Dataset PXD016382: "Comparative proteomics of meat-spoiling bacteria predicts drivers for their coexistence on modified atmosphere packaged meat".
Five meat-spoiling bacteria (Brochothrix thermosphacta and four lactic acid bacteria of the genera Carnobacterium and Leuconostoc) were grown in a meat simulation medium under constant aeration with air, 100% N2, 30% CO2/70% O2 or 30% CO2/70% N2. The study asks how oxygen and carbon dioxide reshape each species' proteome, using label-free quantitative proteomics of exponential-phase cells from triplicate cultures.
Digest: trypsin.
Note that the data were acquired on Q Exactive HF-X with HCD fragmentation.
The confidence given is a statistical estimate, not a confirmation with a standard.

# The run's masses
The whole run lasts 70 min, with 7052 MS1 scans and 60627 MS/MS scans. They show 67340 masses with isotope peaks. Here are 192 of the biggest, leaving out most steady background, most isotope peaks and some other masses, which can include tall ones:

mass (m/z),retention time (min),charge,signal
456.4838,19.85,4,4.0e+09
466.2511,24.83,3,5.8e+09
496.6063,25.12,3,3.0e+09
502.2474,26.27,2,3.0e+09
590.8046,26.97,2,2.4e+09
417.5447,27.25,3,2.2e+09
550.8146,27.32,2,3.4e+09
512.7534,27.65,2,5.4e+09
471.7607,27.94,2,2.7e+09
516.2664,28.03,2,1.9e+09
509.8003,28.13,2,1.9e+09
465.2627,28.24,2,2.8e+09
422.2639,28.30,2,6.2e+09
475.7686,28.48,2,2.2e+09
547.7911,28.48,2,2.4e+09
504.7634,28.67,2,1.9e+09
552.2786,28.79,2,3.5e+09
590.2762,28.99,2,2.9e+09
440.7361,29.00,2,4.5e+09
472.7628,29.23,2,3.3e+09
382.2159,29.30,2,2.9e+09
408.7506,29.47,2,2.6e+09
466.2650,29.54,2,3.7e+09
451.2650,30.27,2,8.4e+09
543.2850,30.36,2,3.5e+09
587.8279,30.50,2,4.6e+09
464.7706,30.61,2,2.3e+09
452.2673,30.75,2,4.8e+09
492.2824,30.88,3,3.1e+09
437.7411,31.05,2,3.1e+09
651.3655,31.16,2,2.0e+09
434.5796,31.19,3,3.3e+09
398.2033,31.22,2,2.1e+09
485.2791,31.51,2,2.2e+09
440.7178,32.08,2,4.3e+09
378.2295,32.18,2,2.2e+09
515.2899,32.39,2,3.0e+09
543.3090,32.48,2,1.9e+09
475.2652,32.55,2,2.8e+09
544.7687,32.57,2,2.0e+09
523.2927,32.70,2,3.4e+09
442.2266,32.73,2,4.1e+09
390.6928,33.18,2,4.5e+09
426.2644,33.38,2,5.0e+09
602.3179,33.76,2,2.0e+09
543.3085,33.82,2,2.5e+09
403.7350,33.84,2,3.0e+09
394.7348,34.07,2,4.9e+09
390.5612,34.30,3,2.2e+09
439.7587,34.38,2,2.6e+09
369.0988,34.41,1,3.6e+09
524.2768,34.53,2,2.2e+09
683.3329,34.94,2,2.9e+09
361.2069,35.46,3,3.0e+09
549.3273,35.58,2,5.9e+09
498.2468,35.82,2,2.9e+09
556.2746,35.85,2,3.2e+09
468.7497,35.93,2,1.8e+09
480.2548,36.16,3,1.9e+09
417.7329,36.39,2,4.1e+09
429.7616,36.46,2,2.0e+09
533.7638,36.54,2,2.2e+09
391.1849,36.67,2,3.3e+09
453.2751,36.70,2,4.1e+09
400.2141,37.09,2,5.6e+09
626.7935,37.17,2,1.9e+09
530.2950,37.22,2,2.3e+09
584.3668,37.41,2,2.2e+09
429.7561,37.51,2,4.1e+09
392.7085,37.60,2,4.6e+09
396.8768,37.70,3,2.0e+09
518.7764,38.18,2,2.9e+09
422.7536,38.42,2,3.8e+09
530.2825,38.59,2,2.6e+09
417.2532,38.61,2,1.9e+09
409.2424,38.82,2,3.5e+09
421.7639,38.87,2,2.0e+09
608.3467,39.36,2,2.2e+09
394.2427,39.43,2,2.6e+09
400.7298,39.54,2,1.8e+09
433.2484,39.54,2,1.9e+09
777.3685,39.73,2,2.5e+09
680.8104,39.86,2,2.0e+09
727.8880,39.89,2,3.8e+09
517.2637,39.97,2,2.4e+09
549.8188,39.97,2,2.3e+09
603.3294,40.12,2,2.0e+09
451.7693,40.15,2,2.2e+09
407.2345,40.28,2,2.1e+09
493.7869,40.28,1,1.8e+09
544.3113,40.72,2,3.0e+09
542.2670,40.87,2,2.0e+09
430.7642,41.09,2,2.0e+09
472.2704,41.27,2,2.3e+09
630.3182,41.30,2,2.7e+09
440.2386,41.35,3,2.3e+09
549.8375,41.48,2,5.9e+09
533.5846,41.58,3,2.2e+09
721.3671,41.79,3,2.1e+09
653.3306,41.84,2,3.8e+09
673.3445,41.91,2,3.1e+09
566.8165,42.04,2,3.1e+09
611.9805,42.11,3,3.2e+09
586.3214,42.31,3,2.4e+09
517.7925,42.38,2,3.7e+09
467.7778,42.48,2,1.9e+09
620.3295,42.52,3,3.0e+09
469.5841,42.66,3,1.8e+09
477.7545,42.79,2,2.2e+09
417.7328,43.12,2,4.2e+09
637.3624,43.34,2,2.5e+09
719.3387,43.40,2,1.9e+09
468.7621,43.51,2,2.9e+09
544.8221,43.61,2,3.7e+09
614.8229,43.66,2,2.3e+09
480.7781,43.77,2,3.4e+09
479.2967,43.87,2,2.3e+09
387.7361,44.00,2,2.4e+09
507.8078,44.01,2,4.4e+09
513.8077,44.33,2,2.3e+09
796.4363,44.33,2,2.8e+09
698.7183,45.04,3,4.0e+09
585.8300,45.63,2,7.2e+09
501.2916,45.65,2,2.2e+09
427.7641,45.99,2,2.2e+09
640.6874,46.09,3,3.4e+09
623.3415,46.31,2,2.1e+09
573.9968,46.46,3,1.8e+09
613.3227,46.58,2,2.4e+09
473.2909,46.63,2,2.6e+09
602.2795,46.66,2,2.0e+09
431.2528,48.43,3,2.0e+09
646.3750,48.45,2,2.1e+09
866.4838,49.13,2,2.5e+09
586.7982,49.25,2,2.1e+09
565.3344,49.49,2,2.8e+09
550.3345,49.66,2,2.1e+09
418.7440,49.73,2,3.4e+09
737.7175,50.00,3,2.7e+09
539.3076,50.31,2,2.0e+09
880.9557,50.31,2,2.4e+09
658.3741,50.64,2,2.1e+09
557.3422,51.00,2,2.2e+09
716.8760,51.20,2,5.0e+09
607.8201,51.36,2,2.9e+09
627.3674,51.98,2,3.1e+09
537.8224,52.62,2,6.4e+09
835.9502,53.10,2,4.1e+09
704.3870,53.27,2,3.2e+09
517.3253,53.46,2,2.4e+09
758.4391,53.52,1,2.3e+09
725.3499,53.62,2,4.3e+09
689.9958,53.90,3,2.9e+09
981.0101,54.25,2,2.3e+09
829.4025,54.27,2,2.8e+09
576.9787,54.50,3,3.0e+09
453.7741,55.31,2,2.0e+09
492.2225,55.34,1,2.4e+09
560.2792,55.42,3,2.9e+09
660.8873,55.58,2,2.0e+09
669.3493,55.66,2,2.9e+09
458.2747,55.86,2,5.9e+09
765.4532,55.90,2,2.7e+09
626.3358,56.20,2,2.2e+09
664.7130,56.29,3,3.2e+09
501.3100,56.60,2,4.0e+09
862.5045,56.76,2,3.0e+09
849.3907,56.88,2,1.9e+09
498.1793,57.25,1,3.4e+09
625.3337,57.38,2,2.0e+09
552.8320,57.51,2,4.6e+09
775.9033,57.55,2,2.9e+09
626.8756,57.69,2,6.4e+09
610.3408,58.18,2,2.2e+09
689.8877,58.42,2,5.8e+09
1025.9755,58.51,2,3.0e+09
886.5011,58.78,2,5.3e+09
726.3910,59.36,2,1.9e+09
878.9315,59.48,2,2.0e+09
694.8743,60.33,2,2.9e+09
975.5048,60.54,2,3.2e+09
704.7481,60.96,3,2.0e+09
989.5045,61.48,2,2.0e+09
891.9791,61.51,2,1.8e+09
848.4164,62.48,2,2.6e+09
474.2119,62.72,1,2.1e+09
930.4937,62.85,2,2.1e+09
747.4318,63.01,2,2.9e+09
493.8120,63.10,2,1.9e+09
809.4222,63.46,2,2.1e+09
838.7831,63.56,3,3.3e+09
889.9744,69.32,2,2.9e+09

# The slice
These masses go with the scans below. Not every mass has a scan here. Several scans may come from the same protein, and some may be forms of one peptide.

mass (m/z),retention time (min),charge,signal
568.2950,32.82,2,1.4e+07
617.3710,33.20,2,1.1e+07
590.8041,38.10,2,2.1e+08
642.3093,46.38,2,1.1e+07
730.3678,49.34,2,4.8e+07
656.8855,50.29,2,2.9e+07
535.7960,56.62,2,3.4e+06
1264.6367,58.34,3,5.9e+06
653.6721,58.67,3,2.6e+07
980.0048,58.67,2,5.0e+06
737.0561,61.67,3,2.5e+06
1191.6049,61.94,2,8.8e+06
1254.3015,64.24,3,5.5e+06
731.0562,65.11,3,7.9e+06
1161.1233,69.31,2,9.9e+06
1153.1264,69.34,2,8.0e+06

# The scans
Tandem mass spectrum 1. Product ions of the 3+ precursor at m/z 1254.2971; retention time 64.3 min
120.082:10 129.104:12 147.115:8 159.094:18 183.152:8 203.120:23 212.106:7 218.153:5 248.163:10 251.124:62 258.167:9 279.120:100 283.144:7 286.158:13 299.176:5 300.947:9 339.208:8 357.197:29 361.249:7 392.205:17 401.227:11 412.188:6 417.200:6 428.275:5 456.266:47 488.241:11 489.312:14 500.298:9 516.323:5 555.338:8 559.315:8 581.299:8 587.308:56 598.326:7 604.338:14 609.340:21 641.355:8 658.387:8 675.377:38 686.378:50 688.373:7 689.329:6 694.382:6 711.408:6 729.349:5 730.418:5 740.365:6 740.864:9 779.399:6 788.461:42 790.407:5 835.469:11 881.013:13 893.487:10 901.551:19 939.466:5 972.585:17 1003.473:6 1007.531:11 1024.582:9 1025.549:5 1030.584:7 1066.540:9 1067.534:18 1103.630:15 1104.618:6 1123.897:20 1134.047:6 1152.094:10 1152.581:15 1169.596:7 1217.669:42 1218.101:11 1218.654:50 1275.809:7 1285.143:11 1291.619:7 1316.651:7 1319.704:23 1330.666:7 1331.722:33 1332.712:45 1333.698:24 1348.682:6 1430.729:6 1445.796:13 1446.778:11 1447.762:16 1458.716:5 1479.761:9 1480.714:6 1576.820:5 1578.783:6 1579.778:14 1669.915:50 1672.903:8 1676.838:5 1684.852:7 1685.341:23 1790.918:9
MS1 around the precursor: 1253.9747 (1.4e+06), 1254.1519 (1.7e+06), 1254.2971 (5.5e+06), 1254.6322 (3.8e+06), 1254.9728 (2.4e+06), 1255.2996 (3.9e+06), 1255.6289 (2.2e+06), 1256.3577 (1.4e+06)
Assignments: 147.115 = y1, 248.163 = y2, 361.249 = y3, 489.312 = y4, 604.338 = y5, 675.377 = y6, 788.461 = y7, 901.551 = y8, 972.585 = y9, 1103.630 = y10, 1218.654 = y11, 1319.704 = y12, 1447.762 = y13, 1790.918 = y17, 1152.094 = y23++, 1685.341 = y32++, 1123.897 = y32+++, 279.120 = b2, 392.205 = b3, 1330.666 = b11, 1458.716 = b12, 129.104 = y1-H2O, 587.308 = y5-NH3, 1430.729 = y13-NH3, 1676.838 = y32-NH3++, 251.124 = a2, 120.082 = F immonium
Shortlist:
  FMLPN(deam)AEYLIHQPMGGAVGGTQQTDMAIIADQLTK 50%
  FMLPNAEYLIHQ(deam)PMGGAVGGTQQTDMAIIADQLTK 30%
  FMLPNAEYLIHQPMGGAVGGTQ(deam)QTDMAIIADQLTK 5%
Source protein: ATP-dependent Clp protease proteolytic subunit (clpP, A0AB35FXP7)

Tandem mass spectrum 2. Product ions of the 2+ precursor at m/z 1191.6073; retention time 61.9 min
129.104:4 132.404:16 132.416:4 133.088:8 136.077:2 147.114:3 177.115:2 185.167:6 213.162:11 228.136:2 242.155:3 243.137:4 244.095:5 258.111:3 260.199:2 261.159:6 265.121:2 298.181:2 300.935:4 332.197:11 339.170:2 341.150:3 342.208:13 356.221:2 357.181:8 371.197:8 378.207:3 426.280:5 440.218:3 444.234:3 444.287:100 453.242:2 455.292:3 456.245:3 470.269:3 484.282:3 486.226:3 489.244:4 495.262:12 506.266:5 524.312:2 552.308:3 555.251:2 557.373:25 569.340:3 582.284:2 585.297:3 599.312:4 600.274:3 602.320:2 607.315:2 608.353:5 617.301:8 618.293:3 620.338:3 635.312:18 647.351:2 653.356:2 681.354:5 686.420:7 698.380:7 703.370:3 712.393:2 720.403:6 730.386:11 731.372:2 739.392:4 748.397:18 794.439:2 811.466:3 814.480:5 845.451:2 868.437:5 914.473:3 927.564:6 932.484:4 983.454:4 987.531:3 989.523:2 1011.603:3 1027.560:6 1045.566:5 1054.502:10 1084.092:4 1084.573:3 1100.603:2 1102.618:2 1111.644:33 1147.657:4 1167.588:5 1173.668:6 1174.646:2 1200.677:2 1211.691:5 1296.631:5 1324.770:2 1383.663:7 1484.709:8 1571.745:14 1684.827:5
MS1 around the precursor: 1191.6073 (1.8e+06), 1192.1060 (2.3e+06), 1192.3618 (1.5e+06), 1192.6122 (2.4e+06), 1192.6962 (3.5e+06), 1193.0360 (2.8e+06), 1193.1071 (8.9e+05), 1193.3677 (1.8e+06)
Assignments: 147.114 = y1, 261.159 = y2, 332.197 = y3, 495.262 = y4, 608.353 = y5, 739.392 = y6, 868.437 = y7, 983.454 = y8, 1054.502 = y9, 1167.588 = y10, 1296.631 = y11, 1383.663 = y12, 1484.709 = y13, 1571.745 = y14, 1684.827 = y15, 213.162 = b2, 342.208 = b3, 455.292 = b4, 569.340 = b5, 698.380 = b6, 811.466 = b7, 129.104 = y1-H2O, 552.308 = b5-NH3, 681.354 = b6-NH3, 794.439 = b7-NH3, 185.167 = a2, 339.170 = int ELN-H2O, 356.221 = int LEL, 357.181 = int ELN, 470.269 = int LELN, 486.226 = int ELNE, 136.077 = Y immonium
Shortlist:
  VLELNELSTSEIADEMLYANK 99%
Source protein: Metaphase chromosome protein 1 (KII88_01585, A0AB35FXE0)

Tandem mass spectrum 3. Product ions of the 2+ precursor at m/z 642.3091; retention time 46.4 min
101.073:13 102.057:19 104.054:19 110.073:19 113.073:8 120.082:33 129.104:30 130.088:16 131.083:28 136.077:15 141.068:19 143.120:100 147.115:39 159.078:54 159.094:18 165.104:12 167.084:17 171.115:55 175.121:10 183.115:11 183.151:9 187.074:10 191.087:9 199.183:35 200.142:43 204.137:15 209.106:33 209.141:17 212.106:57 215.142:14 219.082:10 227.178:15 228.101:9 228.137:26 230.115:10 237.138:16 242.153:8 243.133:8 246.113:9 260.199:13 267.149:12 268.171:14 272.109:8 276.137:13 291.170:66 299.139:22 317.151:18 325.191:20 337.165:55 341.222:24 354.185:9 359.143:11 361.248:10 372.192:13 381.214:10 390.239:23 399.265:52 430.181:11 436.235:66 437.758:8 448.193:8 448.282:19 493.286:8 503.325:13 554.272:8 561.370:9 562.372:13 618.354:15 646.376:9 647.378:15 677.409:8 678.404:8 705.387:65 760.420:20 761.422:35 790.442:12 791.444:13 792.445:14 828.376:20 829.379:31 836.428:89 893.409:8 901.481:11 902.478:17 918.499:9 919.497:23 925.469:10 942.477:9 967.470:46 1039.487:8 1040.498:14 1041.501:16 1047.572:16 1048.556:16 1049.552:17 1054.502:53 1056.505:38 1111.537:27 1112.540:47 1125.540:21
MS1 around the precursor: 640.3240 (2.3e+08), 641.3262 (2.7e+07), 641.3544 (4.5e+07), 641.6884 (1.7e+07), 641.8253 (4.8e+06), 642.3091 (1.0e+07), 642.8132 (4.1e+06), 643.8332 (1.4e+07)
Assignments: 147.115 = y1, 204.137 = y2, 291.170 = y3, 390.239 = y4, 503.325 = y5, 618.354 = y6, 705.387 = y7, 836.428 = y8, 967.470 = y9, 1054.502 = y10, 1125.540 = y11, 159.078 = b2, 230.115 = b3, 317.151 = b4, 448.193 = b5, 129.104 = y1-H2O, 130.088 = y1-NH3, 554.272 = y11-H2O++, 141.068 = b2-H2O, 212.106 = b3-H2O, 299.139 = b4-H2O, 430.181 = b5-H2O, 131.083 = a2, 228.101 = int SAS-H2O, 246.113 = int SAS, 104.054 = M immonium
Shortlist:
  ASASMMSDLVSGK 99%
Source protein: SUF system NifU family Fe-S cluster assembly protein (KII88_08165, A0AB35G113)

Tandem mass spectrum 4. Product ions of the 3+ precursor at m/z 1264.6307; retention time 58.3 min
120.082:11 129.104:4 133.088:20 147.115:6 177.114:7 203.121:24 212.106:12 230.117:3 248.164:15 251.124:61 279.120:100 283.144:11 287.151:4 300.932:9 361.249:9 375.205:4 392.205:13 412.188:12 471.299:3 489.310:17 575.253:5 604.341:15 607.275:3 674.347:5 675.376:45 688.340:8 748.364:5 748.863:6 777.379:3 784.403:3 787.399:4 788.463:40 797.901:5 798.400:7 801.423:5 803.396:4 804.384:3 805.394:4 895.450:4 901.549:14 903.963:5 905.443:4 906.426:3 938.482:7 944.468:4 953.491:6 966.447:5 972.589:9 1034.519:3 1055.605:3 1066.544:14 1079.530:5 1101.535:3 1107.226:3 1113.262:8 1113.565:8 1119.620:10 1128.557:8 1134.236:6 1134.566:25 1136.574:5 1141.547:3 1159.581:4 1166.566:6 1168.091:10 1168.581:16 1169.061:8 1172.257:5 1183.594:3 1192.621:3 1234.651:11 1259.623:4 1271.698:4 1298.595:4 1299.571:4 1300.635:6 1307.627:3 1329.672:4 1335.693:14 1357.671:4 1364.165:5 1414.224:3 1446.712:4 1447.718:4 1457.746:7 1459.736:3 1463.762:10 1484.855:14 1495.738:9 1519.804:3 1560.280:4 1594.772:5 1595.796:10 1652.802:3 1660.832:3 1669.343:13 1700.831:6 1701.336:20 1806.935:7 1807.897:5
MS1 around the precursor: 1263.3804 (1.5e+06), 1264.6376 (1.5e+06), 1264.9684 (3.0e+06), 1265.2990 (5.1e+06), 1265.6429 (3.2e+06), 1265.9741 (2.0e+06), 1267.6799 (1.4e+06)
Assignments: 147.115 = y1, 248.164 = y2, 361.249 = y3, 489.310 = y4, 604.341 = y5, 675.376 = y6, 788.463 = y7, 901.549 = y8, 972.589 = y9, 1119.620 = y10, 1234.651 = y11, 1335.693 = y12, 1463.762 = y13, 1806.935 = y17, 903.963 = y17++, 953.491 = y18++, 1168.091 = y23++, 1300.635 = y25++, 1700.831 = y32++, 1134.236 = y32+++, 279.120 = b2, 392.205 = b3, 674.347 = b6, 803.396 = b7, 966.447 = b8, 1079.530 = b9, 1192.621 = b10, 1329.672 = b11, 1457.746 = b12, 1594.772 = b30++, 129.104 = y1-H2O, 471.299 = y4-H2O, 1271.698 = y12-CH4SO, 1446.712 = y13-NH3, 787.399 = y14-H2O++, 895.450 = y17-NH3++, 1159.581 = y23-NH3++, 251.124 = a2, 212.106 = int PN, 230.117 = int TQ, 283.144 = int PNA, 412.188 = int PNAE, 575.253 = int PNAEY, 688.340 = int PNAEYL, 120.082 = F immonium, 1447.718 = y13-NH3 13C, 1701.336 = y32++ 13C
Shortlist:
  FMLPNAEYLIHQPM(ox)GGAVGGTQQTDM(ox)AIIADQLTK 99%
Source protein: ATP-dependent Clp protease proteolytic subunit (clpP, A0AB35FXP7)

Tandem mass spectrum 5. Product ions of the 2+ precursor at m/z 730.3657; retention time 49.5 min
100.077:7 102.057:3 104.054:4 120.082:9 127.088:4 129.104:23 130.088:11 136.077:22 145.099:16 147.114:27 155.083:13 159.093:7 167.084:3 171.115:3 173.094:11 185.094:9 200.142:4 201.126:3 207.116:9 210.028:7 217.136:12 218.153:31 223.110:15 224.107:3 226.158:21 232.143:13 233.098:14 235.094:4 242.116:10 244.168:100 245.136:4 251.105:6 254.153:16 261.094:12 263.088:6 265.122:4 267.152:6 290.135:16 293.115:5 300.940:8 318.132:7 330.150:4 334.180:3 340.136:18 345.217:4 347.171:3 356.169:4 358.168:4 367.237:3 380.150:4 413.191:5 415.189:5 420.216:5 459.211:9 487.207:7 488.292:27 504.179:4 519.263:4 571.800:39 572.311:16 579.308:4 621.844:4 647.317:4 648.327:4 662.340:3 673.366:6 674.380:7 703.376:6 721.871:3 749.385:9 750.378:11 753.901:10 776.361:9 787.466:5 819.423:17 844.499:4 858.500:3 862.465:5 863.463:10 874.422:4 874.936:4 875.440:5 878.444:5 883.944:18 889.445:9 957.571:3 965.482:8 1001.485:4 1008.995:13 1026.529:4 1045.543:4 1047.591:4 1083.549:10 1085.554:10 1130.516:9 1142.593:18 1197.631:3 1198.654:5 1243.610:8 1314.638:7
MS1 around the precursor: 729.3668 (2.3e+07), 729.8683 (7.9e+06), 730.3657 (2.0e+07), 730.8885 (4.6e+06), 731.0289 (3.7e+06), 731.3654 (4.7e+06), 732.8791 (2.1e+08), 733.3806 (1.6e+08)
Assignments: 232.143 = y2, 347.171 = y3, 519.263 = y5, 647.317 = y6, 776.361 = y7, 889.445 = y8, 1045.543 = y10, 1142.593 = y11, 571.800 = y11++, 318.132 = b2, 415.189 = b3, 290.135 = a2, 102.057 = E immonium, 104.054 = M immonium, 159.093 = W immonium
Shortlist:
  MWPGVIEQTAN(deam)GR 85%
Source protein: ATP-dependent Clp protease proteolytic subunit (clpP, A0AB35FXP7)

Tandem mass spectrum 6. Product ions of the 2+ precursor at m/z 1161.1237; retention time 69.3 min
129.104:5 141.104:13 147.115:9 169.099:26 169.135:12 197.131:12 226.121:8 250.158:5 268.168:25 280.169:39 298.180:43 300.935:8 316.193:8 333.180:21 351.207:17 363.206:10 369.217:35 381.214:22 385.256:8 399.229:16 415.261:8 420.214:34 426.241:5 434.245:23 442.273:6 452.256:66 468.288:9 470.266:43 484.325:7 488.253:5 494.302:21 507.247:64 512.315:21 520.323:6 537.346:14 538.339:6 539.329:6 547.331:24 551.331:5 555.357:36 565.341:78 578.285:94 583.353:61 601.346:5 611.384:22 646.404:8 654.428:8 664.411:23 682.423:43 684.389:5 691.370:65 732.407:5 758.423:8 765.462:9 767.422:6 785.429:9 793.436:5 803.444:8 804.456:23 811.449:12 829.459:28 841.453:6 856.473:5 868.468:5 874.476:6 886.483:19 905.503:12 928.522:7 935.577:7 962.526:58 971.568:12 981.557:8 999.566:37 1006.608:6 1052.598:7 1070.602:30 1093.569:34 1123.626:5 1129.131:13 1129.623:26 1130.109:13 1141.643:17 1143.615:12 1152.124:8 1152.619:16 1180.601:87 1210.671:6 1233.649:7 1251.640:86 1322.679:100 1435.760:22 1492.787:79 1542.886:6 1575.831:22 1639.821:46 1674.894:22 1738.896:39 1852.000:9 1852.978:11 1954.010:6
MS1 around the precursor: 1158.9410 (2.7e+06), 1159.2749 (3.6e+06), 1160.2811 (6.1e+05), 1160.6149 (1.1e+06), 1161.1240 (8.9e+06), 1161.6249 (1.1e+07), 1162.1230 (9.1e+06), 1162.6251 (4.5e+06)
Assignments: 147.115 = y1, 333.180 = y3, 420.214 = y4, 507.247 = y5, 578.285 = y6, 691.370 = y7, 804.456 = y8, 905.503 = y9, 962.526 = y10, 1093.569 = y11, 1180.601 = y12, 1251.640 = y13, 1322.679 = y14, 1435.760 = y15, 1492.787 = y16, 1639.821 = y17, 1738.896 = y18, 169.099 = b2, 268.168 = b3, 369.217 = b4, 470.266 = b5, 583.353 = b6, 682.423 = b7, 829.459 = b8, 886.483 = b9, 999.566 = b10, 1070.602 = b11, 1141.643 = b12, 129.104 = y1-H2O, 1575.831 = y17-CH4SO, 1674.894 = y18-CH4SO, 250.158 = b3-H2O, 351.207 = b4-H2O, 452.256 = b5-H2O, 565.341 = b6-H2O, 664.411 = b7-H2O, 765.462 = b8-CH4SO, 811.449 = b8-H2O, 868.468 = b9-H2O, 981.557 = b10-H2O, 1006.608 = b11-CH4SO, 1052.598 = b11-H2O, 1123.626 = b12-H2O, 1210.671 = b13-H2O, 141.104 = a2, 442.273 = a5, 555.357 = a6, 654.428 = a7, 971.568 = a10, 1152.124 = prec-H2O++, 169.135 = int PV-CO, 197.131 = int PV, 280.169 = int PVT-H2O, 298.180 = int PVT, 316.193 = int TTI, 399.229 = int PVTT, 415.261 = int VTTI, 512.315 = int PVTTI, 611.384 = int PVTTIV, 1152.619 = prec-H2O++ 13C
Shortlist:
  APVTTIVM(ox)GLAASMGTIIASSGEK 99%
Source protein: ATP-dependent Clp protease proteolytic subunit (clpP, A0AB35FXP7)

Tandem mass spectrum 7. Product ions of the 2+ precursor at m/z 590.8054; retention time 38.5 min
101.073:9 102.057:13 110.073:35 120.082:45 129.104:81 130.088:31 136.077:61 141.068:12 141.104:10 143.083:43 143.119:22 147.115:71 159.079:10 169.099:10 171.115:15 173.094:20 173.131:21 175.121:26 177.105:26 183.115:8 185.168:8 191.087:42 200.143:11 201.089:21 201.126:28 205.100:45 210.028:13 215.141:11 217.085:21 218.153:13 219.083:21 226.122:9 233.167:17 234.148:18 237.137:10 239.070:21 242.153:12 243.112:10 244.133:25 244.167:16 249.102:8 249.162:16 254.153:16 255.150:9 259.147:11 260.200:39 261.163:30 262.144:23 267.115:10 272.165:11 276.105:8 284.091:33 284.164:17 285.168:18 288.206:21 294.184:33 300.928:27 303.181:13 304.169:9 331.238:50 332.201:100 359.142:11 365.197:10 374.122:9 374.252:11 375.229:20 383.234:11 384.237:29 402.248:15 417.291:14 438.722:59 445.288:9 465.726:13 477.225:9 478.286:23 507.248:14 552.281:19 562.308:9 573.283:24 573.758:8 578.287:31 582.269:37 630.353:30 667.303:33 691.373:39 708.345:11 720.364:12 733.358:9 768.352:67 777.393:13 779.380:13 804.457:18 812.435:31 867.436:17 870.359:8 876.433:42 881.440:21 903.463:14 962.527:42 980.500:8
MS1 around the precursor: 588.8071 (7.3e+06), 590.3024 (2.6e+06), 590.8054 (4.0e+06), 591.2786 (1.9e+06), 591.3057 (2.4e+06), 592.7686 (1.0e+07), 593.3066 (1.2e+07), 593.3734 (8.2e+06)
Against scan 6, this peptide measures about 1140.64 Da lighter. Recurring here: that scan's y1, y5, y6, y7, y8 and y10.
Assignments: 147.115 = y1, 507.248 = y5, 578.287 = y6, 691.373 = y7, 804.457 = y8, 962.527 = y10, 219.083 = b2, 276.105 = b3, 129.104 = y1-H2O, 130.088 = y1-NH3, 359.142 = b4-H2O, 191.087 = a2, 102.057 = E immonium
Shortlist:
  SMGTIIASSGEK 90%
Source protein: ATP-dependent Clp protease proteolytic subunit (clpP, A0AB35FXP7)

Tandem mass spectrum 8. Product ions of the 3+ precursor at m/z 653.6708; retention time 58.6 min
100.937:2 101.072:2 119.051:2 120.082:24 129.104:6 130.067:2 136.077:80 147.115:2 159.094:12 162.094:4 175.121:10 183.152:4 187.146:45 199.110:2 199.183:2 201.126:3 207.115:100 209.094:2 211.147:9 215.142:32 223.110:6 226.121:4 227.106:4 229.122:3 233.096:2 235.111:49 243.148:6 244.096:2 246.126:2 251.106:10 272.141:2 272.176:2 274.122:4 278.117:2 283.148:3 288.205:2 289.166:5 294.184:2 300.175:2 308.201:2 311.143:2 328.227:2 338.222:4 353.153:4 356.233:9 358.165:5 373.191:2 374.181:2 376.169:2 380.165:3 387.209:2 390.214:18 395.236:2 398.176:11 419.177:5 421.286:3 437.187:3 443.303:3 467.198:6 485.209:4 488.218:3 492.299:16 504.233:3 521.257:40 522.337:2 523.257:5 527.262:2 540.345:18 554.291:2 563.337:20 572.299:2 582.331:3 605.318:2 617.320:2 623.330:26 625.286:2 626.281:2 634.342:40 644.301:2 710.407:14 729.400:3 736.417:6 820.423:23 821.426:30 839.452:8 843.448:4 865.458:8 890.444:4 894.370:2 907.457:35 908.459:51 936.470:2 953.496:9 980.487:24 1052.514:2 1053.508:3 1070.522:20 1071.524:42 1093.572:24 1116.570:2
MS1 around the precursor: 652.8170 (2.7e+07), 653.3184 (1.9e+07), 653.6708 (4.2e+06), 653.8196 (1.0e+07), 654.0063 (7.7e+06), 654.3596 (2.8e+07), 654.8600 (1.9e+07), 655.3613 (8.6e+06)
Assignments: 175.121 = y1, 288.205 = y2, 492.299 = y4, 563.337 = y5, 710.407 = y6, 839.452 = y7, 953.496 = y8, 1116.570 = y9, 243.148 = b2, 356.233 = b3, 582.331 = b5, 729.400 = b6, 843.448 = b7, 936.470 = y8-NH3, 226.121 = b2-NH3, 338.222 = b3-H2O, 488.218 = int PEFN, 120.082 = F immonium, 136.077 = Y immonium
Shortlist:
  NKLPEFNYNEFAGFLR 99%
Source protein: Metaphase chromosome protein 1 (KII88_01585, A0AB35FXE0)
Apparently also in the isolation window: SFYSWLMTNR, charge 2, m/z 652.82; its peaks: 235.111 = b2, 289.166 = y2, 390.214 = y3, 398.176 = b3, 485.209 = b4, 521.257 = y4, 634.342 = y5, 820.423 = y6, 907.457 = y7, 1070.522 = y8

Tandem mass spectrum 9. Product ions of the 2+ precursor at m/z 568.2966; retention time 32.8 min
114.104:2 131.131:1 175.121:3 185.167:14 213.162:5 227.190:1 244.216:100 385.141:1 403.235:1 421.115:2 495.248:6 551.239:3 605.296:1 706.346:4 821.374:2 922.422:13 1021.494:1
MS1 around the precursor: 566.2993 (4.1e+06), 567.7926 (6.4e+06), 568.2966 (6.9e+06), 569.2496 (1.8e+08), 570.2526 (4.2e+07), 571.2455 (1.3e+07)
Assignments: 175.121 = y1, 403.235 = y3, 605.296 = y5, 706.346 = y6, 821.374 = y7, 922.422 = y8, 1021.494 = y9, 213.162 = b2, 185.167 = a2
Shortlist:
  IVTDTSDIDR with an M+1 precursor 99%
Source protein: Metaphase chromosome protein 1 (KII88_01585, A0AB35FXE0)

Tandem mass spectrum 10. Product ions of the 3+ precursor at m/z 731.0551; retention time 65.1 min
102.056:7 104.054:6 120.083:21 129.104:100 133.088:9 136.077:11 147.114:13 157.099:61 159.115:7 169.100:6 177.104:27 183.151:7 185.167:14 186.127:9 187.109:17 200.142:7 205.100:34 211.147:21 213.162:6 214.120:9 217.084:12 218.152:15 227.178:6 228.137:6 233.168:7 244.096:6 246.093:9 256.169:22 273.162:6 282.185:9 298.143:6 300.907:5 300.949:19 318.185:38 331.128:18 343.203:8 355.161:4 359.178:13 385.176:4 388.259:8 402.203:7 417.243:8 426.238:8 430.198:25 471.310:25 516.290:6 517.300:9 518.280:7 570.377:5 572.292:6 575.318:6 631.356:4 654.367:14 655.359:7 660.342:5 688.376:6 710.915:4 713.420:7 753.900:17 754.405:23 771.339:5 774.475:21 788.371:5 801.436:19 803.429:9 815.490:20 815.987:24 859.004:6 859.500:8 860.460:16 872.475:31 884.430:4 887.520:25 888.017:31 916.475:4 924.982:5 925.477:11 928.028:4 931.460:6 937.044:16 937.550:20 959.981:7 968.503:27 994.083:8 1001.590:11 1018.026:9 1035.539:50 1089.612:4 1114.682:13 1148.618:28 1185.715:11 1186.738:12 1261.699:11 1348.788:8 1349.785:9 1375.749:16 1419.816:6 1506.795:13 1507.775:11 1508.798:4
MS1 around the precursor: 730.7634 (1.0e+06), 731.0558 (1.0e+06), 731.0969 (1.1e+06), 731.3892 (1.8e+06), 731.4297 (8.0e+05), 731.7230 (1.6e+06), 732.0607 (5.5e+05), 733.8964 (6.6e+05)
Assignments: 147.114 = y1, 218.152 = y2, 388.259 = y4, 517.300 = y5, 654.367 = y6, 801.436 = y7, 872.475 = y8, 1035.539 = y9, 518.280 = y9++, 1148.618 = y10, 1261.699 = y11, 631.356 = y11++, 1375.749 = y12, 688.376 = y12++, 1506.795 = y13, 753.900 = y13++, 803.429 = y14++, 860.460 = y15++, 924.982 = y16++, 968.503 = y17++, 1018.026 = y18++, 157.099 = b2, 256.169 = b3, 343.203 = b4, 200.142 = y2-H2O, 916.475 = y16-NH3++, 959.981 = y17-NH3++, 129.104 = a2, 159.115 = int VS-CO, 169.100 = int VS-H2O, 186.127 = int NV-CO, 187.109 = int VS, 214.120 = int NV, 217.084 = int SE, 227.178 = int LL, 228.137 = int NL, 244.096 = int EN, 246.093 = int MN, 331.128 = int SEN, 359.178 = int MNL, 430.198 = int VSEN, 102.056 = E immonium, 104.054 = M immonium, 120.083 = F immonium, 136.077 = Y immonium, 754.405 = y13++ 13C, 925.477 = y16++ 13C
Shortlist:
  GVVSENVMNLLYAFHEGIAK 99%
Source protein: Metaphase chromosome protein 1 (KII88_01585, A0AB35FXE0)

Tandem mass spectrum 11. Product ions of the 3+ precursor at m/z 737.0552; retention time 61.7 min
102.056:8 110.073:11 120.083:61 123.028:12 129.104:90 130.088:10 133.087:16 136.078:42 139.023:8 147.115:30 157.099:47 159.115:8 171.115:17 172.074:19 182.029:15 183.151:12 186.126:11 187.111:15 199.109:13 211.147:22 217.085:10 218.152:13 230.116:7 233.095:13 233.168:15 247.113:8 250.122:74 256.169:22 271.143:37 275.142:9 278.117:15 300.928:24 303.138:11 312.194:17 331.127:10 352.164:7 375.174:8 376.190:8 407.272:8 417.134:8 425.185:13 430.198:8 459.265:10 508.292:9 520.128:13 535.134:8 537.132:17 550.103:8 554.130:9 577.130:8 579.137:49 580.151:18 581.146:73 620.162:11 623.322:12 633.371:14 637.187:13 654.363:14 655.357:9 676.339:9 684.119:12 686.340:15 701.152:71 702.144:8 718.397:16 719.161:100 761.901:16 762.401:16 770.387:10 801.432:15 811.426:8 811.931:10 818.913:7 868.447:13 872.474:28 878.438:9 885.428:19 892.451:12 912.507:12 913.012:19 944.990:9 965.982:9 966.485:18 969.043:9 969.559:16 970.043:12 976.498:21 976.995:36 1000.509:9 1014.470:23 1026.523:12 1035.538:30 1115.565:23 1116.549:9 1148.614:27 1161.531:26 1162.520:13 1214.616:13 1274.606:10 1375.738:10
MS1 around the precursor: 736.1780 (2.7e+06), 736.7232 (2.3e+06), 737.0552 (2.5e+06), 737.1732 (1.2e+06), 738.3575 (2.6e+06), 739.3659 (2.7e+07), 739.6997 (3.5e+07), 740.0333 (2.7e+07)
Assignments: 147.115 = y1, 218.152 = y2, 654.363 = y6, 801.432 = y7, 872.474 = y8, 1035.538 = y9, 1148.614 = y10, 1375.738 = y12, 761.901 = y13++, 811.426 = y14++, 868.447 = y15++, 976.498 = y17++, 157.099 = b2, 256.169 = b3, 130.088 = y1-NH3, 129.104 = a2, 331.127 = int SEN, 375.174 = int M(ox)NL, 430.198 = int VSEN, 102.056 = E immonium, 110.073 = H immonium, 120.083 = F immonium, 136.078 = Y immonium, 762.401 = y13++ 13C, 811.931 = y14++ 13C, 976.995 = y17++ 13C
Shortlist:
  GVVSENVM(ox)NLLYAFHEGIAK with an M+2 precursor 85%
  GVVSEN(deam)VM(ox)NLLYAFHEGIAK with an M+1 precursor 10%
Source protein: Metaphase chromosome protein 1 (KII88_01585, A0AB35FXE0)

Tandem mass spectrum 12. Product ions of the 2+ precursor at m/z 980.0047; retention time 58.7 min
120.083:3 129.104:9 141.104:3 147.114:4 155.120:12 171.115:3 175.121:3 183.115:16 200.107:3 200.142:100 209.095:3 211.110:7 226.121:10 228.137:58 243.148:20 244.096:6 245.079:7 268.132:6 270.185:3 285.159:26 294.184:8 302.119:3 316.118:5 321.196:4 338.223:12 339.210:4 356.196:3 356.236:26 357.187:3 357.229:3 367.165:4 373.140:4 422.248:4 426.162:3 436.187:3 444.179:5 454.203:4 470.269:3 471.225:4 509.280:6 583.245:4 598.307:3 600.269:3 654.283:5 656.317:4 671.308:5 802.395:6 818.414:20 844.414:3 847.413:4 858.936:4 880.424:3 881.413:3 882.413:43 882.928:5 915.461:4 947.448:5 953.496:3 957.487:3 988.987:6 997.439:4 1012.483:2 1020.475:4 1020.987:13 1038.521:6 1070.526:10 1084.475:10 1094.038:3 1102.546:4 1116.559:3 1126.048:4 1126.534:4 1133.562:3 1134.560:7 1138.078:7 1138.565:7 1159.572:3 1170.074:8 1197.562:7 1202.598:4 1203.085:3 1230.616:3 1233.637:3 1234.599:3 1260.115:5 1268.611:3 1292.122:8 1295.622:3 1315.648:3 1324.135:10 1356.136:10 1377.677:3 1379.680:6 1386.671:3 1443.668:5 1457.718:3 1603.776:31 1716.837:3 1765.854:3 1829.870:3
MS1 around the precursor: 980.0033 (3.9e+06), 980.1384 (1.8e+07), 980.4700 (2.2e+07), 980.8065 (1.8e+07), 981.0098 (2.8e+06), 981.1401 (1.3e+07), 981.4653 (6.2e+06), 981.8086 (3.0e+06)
Same neutral mass as scan 8, at another charge and at about the same time. Recurring here: that scan's b2, b3, y1, y8 and y9.
Assignments: 175.121 = y1, 953.496 = y8, 1116.559 = y9, 1230.616 = y10, 1377.677 = y11, 1603.776 = y13, 802.395 = y13++, 858.936 = y14++, 243.148 = b2, 356.236 = b3, 226.121 = b2-NH3, 338.223 = b3-H2O, 339.210 = b3-NH3, 1102.546 = b9-H2O, 120.083 = F immonium
Shortlist:
  NKLPEFNYNEFAGFLR 90%
Source protein: Metaphase chromosome protein 1 (KII88_01585, A0AB35FXE0)
Apparently also in the isolation window: NLGADEAQVFEAHLM(ox)VLSDPEM(ox)SGAFK, charge 3, m/z 980.14; its peaks: 147.114 = y1, 228.137 = b2, 285.159 = b3, 294.184 = y2, 356.196 = b4, 422.248 = y4, 471.225 = b5, 509.280 = y5, 600.269 = b6, 656.317 = y6, 671.308 = b7, 882.413 = y8, 997.439 = y9, 1084.475 = y10, 1197.562 = y11, 1443.668 = y13

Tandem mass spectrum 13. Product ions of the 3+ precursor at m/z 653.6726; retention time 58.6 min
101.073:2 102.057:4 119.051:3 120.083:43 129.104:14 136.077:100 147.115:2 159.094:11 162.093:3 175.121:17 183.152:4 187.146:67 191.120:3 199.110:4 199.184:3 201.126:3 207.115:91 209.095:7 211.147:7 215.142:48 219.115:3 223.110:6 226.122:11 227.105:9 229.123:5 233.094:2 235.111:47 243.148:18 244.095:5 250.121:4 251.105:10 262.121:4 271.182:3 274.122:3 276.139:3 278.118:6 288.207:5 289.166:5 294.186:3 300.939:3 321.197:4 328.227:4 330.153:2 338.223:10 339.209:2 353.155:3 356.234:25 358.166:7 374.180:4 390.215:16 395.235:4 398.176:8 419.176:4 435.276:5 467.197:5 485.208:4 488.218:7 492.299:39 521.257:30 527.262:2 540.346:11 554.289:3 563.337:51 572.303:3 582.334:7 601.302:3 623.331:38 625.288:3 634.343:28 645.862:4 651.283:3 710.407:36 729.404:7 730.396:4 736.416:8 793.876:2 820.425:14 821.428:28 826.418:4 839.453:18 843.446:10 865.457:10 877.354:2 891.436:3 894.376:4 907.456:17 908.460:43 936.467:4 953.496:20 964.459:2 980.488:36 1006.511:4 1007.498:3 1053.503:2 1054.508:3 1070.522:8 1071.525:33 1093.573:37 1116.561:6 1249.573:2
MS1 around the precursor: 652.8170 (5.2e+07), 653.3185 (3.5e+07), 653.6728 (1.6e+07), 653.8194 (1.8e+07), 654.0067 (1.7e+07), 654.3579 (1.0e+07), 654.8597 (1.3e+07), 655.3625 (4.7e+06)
The same neutral mass as scan 12, at another charge and at about the same time. The peaks in common include that scan's b2, b3, y1, y8 and y9.
Assignments: 175.121 = y1, 288.207 = y2, 435.276 = y3, 492.299 = y4, 563.337 = y5, 710.407 = y6, 839.453 = y7, 953.496 = y8, 1116.561 = y9, 243.148 = b2, 356.234 = b3, 582.334 = b5, 729.404 = b6, 843.446 = b7, 1006.511 = b8, 271.182 = y2-NH3, 936.467 = y8-NH3, 793.876 = y13-NH3++, 226.122 = b2-NH3, 338.223 = b3-H2O, 339.209 = b3-NH3, 826.418 = b7-NH3, 276.139 = int FAG, 488.218 = int PEFN, 651.283 = int PEFNY, 102.057 = E immonium, 120.083 = F immonium, 136.077 = Y immonium
Shortlist:
  NKLPEFNYNEFAGFLR 99%
Source protein: Metaphase chromosome protein 1 (KII88_01585, A0AB35FXE0)
Apparently also in the isolation window: SFYSWLMTNR, charge 2, m/z 652.82; its peaks: 235.111 = b2, 289.166 = y2, 390.215 = y3, 398.176 = b3, 485.208 = b4, 521.257 = y4, 634.343 = y5, 820.425 = y6, 907.456 = y7, 1070.522 = y8

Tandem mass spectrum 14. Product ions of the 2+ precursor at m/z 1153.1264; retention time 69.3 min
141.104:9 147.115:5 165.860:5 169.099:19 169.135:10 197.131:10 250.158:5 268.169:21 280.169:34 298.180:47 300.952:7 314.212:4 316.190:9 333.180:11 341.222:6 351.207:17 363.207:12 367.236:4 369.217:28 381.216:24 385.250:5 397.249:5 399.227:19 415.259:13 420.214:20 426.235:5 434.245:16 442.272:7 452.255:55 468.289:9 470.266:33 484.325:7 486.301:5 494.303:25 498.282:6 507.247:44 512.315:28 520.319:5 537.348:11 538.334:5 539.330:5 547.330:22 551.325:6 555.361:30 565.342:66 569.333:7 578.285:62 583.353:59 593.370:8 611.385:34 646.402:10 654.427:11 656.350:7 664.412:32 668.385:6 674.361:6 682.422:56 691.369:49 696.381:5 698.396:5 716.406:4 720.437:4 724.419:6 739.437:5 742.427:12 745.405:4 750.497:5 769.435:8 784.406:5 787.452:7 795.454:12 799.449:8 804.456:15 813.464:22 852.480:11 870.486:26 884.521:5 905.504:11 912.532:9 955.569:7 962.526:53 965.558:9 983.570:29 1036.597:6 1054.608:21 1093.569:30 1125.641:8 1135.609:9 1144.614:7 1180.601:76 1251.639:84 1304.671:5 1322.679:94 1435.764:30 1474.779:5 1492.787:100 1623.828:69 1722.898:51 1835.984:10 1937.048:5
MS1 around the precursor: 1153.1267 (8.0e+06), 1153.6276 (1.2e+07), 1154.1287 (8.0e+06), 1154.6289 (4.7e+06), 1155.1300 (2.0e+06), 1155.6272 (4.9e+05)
Relative to scan 6, this peptide measures about 15.99 Da lighter. Recurring here: scan 6's y9, y10, y11, y12, y13, y14, y15 and y16. Moved by the same mass: that scan's b8 to 813.464, b9 to 870.486, b10 to 983.570, b11 to 1054.608, b12 to 1125.641.
Assignments: 147.115 = y1, 333.180 = y3, 420.214 = y4, 507.247 = y5, 578.285 = y6, 691.369 = y7, 804.456 = y8, 905.504 = y9, 962.526 = y10, 1093.569 = y11, 1180.601 = y12, 1251.639 = y13, 1322.679 = y14, 1435.764 = y15, 1492.787 = y16, 1623.828 = y17, 1722.898 = y18, 1835.984 = y19, 1937.048 = y20, 169.099 = b2, 268.169 = b3, 369.217 = b4, 470.266 = b5, 583.353 = b6, 682.422 = b7, 813.464 = b8, 870.486 = b9, 983.570 = b10, 1054.608 = b11, 1125.641 = b12, 1304.671 = y14-H2O, 1474.779 = y16-H2O, 250.158 = b3-H2O, 351.207 = b4-H2O, 452.255 = b5-H2O, 565.342 = b6-H2O, 664.412 = b7-H2O, 795.454 = b8-H2O, 852.480 = b9-H2O, 965.558 = b10-H2O, 1036.597 = b11-H2O, 141.104 = a2, 341.222 = a4, 442.272 = a5, 555.361 = a6, 654.427 = a7, 1144.614 = prec-NH3++, 169.135 = int PV-CO, 197.131 = int PV, 280.169 = int PVT-H2O, 298.180 = int PVT, 314.212 = int TIV, 316.190 = int TTI, 385.250 = int GTII, 399.227 = int PVTT, 415.259 = int VTTI, 512.315 = int PVTTI, 611.385 = int PVTTIV
Shortlist:
  APVTTIVMGLAASMGTIIASSGEK 99%
Source protein: ATP-dependent Clp protease proteolytic subunit (clpP, A0AB35FXP7)

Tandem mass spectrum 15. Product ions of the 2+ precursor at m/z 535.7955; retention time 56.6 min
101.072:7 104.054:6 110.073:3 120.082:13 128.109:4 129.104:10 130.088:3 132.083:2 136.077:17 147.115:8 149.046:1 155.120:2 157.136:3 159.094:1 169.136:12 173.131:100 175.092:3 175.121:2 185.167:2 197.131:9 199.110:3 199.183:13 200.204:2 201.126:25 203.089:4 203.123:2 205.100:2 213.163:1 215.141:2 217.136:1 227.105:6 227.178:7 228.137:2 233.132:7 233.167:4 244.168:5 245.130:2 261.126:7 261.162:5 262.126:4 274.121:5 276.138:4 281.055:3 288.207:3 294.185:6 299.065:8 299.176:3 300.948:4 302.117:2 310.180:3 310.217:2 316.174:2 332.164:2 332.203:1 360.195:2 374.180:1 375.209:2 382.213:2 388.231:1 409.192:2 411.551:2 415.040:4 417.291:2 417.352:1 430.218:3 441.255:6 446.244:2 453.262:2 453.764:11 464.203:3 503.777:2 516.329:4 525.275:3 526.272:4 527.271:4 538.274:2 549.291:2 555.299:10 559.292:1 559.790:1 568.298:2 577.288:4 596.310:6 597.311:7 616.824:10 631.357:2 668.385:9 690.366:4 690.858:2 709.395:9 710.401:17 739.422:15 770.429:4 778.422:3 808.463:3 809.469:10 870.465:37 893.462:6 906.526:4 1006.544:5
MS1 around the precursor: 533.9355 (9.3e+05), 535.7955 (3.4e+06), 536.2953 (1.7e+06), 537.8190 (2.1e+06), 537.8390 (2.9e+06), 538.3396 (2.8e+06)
Assignments: 147.115 = y1, 294.185 = y2, 441.255 = y3, 555.299 = y4, 668.385 = y5, 739.422 = y6, 870.465 = y7, 201.126 = b2, 332.164 = b3, 129.104 = y1-H2O, 130.088 = y1-NH3, 538.274 = y4-NH3, 173.131 = a2, 175.092 = int MA-CO, 203.089 = int MA, 228.137 = int IN, 299.176 = int AIN, 316.174 = int MAI, 375.209 = int INF, 409.192 = int NFF, 430.218 = int MAIN, 446.244 = int AINF, 104.054 = M immonium, 120.082 = F immonium
Shortlist:
  TVMAINFFK 99%
Source protein: Metaphase chromosome protein 1 (KII88_01585, A0AB35FXE0)

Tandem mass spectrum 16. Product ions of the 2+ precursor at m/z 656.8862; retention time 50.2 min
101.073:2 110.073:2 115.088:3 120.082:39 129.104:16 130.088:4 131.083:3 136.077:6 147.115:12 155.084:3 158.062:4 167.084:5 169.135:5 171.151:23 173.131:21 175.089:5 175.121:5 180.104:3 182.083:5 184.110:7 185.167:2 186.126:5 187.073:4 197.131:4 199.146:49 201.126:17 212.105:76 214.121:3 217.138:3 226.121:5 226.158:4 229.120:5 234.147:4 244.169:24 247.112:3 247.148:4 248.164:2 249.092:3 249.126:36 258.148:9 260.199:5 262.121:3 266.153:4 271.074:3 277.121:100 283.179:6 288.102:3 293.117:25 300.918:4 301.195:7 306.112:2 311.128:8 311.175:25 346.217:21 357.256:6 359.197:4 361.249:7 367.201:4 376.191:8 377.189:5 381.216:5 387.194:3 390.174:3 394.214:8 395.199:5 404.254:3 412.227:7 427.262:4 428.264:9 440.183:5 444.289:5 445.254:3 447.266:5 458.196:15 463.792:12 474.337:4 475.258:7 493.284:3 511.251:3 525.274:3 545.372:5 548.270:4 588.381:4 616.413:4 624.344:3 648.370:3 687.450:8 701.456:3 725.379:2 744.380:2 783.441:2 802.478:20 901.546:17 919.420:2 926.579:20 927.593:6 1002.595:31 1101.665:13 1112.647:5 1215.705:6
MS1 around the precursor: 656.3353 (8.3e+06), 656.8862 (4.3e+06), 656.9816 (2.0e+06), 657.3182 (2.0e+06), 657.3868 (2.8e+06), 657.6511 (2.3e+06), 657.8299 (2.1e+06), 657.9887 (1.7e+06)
Assignments: 147.115 = y1, 248.164 = y2, 404.254 = y4, 588.381 = y6, 701.456 = y7, 926.579 = y9, 463.792 = y9++, 1112.647 = y11, 201.126 = b2, 258.148 = b3, 387.194 = b4, 129.104 = y1-H2O, 130.088 = y1-NH3, 173.131 = a2, 359.197 = a4, 648.370 = prec-NH3++, 101.073 = Q immonium
Shortlist:
  SLGEPQILAGVTK 90%
Source protein: SUF system NifU family Fe-S cluster assembly protein (KII88_08165, A0AB35G113)
Apparently also in the isolation window: PNVTVDAAALTLK, charge 2, m/z 656.88; its peaks: 212.105 = b2, 260.199 = y2, 311.175 = b3, 361.249 = y3, 412.227 = b4, 474.337 = y4, 545.372 = y5, 616.413 = y6, 687.450 = y7, 802.478 = y8, 901.546 = y9, 1002.595 = y10, 1101.665 = y11, 1215.705 = y12

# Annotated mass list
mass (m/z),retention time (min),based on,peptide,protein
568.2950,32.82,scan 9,IVTDTSDIDR with an M+1 precursor,Metaphase chromosome protein 1 (A0AB35FXE0)
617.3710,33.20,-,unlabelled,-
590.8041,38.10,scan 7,SMGTIIASSGEK,clpP
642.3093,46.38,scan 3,ASASMMSDLVSGK,SUF system NifU family Fe-S cluster assembly protein (A0AB35G113)
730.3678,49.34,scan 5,MWPGVIEQTAN(deam)GR,clpP
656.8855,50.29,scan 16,SLGEPQILAGVTK,SUF system NifU family Fe-S cluster assembly protein (A0AB35G113)
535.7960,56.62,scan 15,TVMAINFFK,Metaphase chromosome protein 1 (A0AB35FXE0)
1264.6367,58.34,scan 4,FMLPNAEYLIHQPM(ox)GGAVGGTQQTDM(ox)AIIADQLTK,clpP
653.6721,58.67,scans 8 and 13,NKLPEFNYNEFAGFLR,Metaphase chromosome protein 1 (A0AB35FXE0)
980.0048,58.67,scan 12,NKLPEFNYNEFAGFLR,Metaphase chromosome protein 1 (A0AB35FXE0)
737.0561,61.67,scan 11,GVVSENVM(ox)NLLYAFHEGIAK with an M+2 precursor,Metaphase chromosome protein 1 (A0AB35FXE0)
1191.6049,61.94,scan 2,VLELNELSTSEIADEMLYANK,Metaphase chromosome protein 1 (A0AB35FXE0)
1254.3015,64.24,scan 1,FMLPN(deam)AEYLIHQPMGGAVGGTQQTDMAIIADQLTK (site uncertain),clpP
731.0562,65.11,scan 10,GVVSENVMNLLYAFHEGIAK,Metaphase chromosome protein 1 (A0AB35FXE0)
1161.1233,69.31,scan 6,APVTTIVM(ox)GLAASMGTIIASSGEK,clpP
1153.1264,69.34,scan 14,APVTTIVMGLAASMGTIIASSGEK,clpP

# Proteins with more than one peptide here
- Scans 1, 4, 5, 6, 7 and 14: 4 peptides of ATP-dependent Clp protease proteolytic subunit (clpP, A0AB35FXP7). These scans cover residues 1-13, 84-107 and 111-145 of its 200 residues.
- Scans 2, 8, 9, 10, 11, 12, 13 and 15: 5 peptides of Metaphase chromosome protein 1 (KII88_01585, A0AB35FXE0). These scans cover residues 25-40, 149-157, 215-235, 247-266 and 325-334 of its 357 residues.
- Scans 3 and 16: 2 peptides of SUF system NifU family Fe-S cluster assembly protein (KII88_08165, A0AB35G113). These scans cover residues 72-84 and 109-121 of its 153 residues.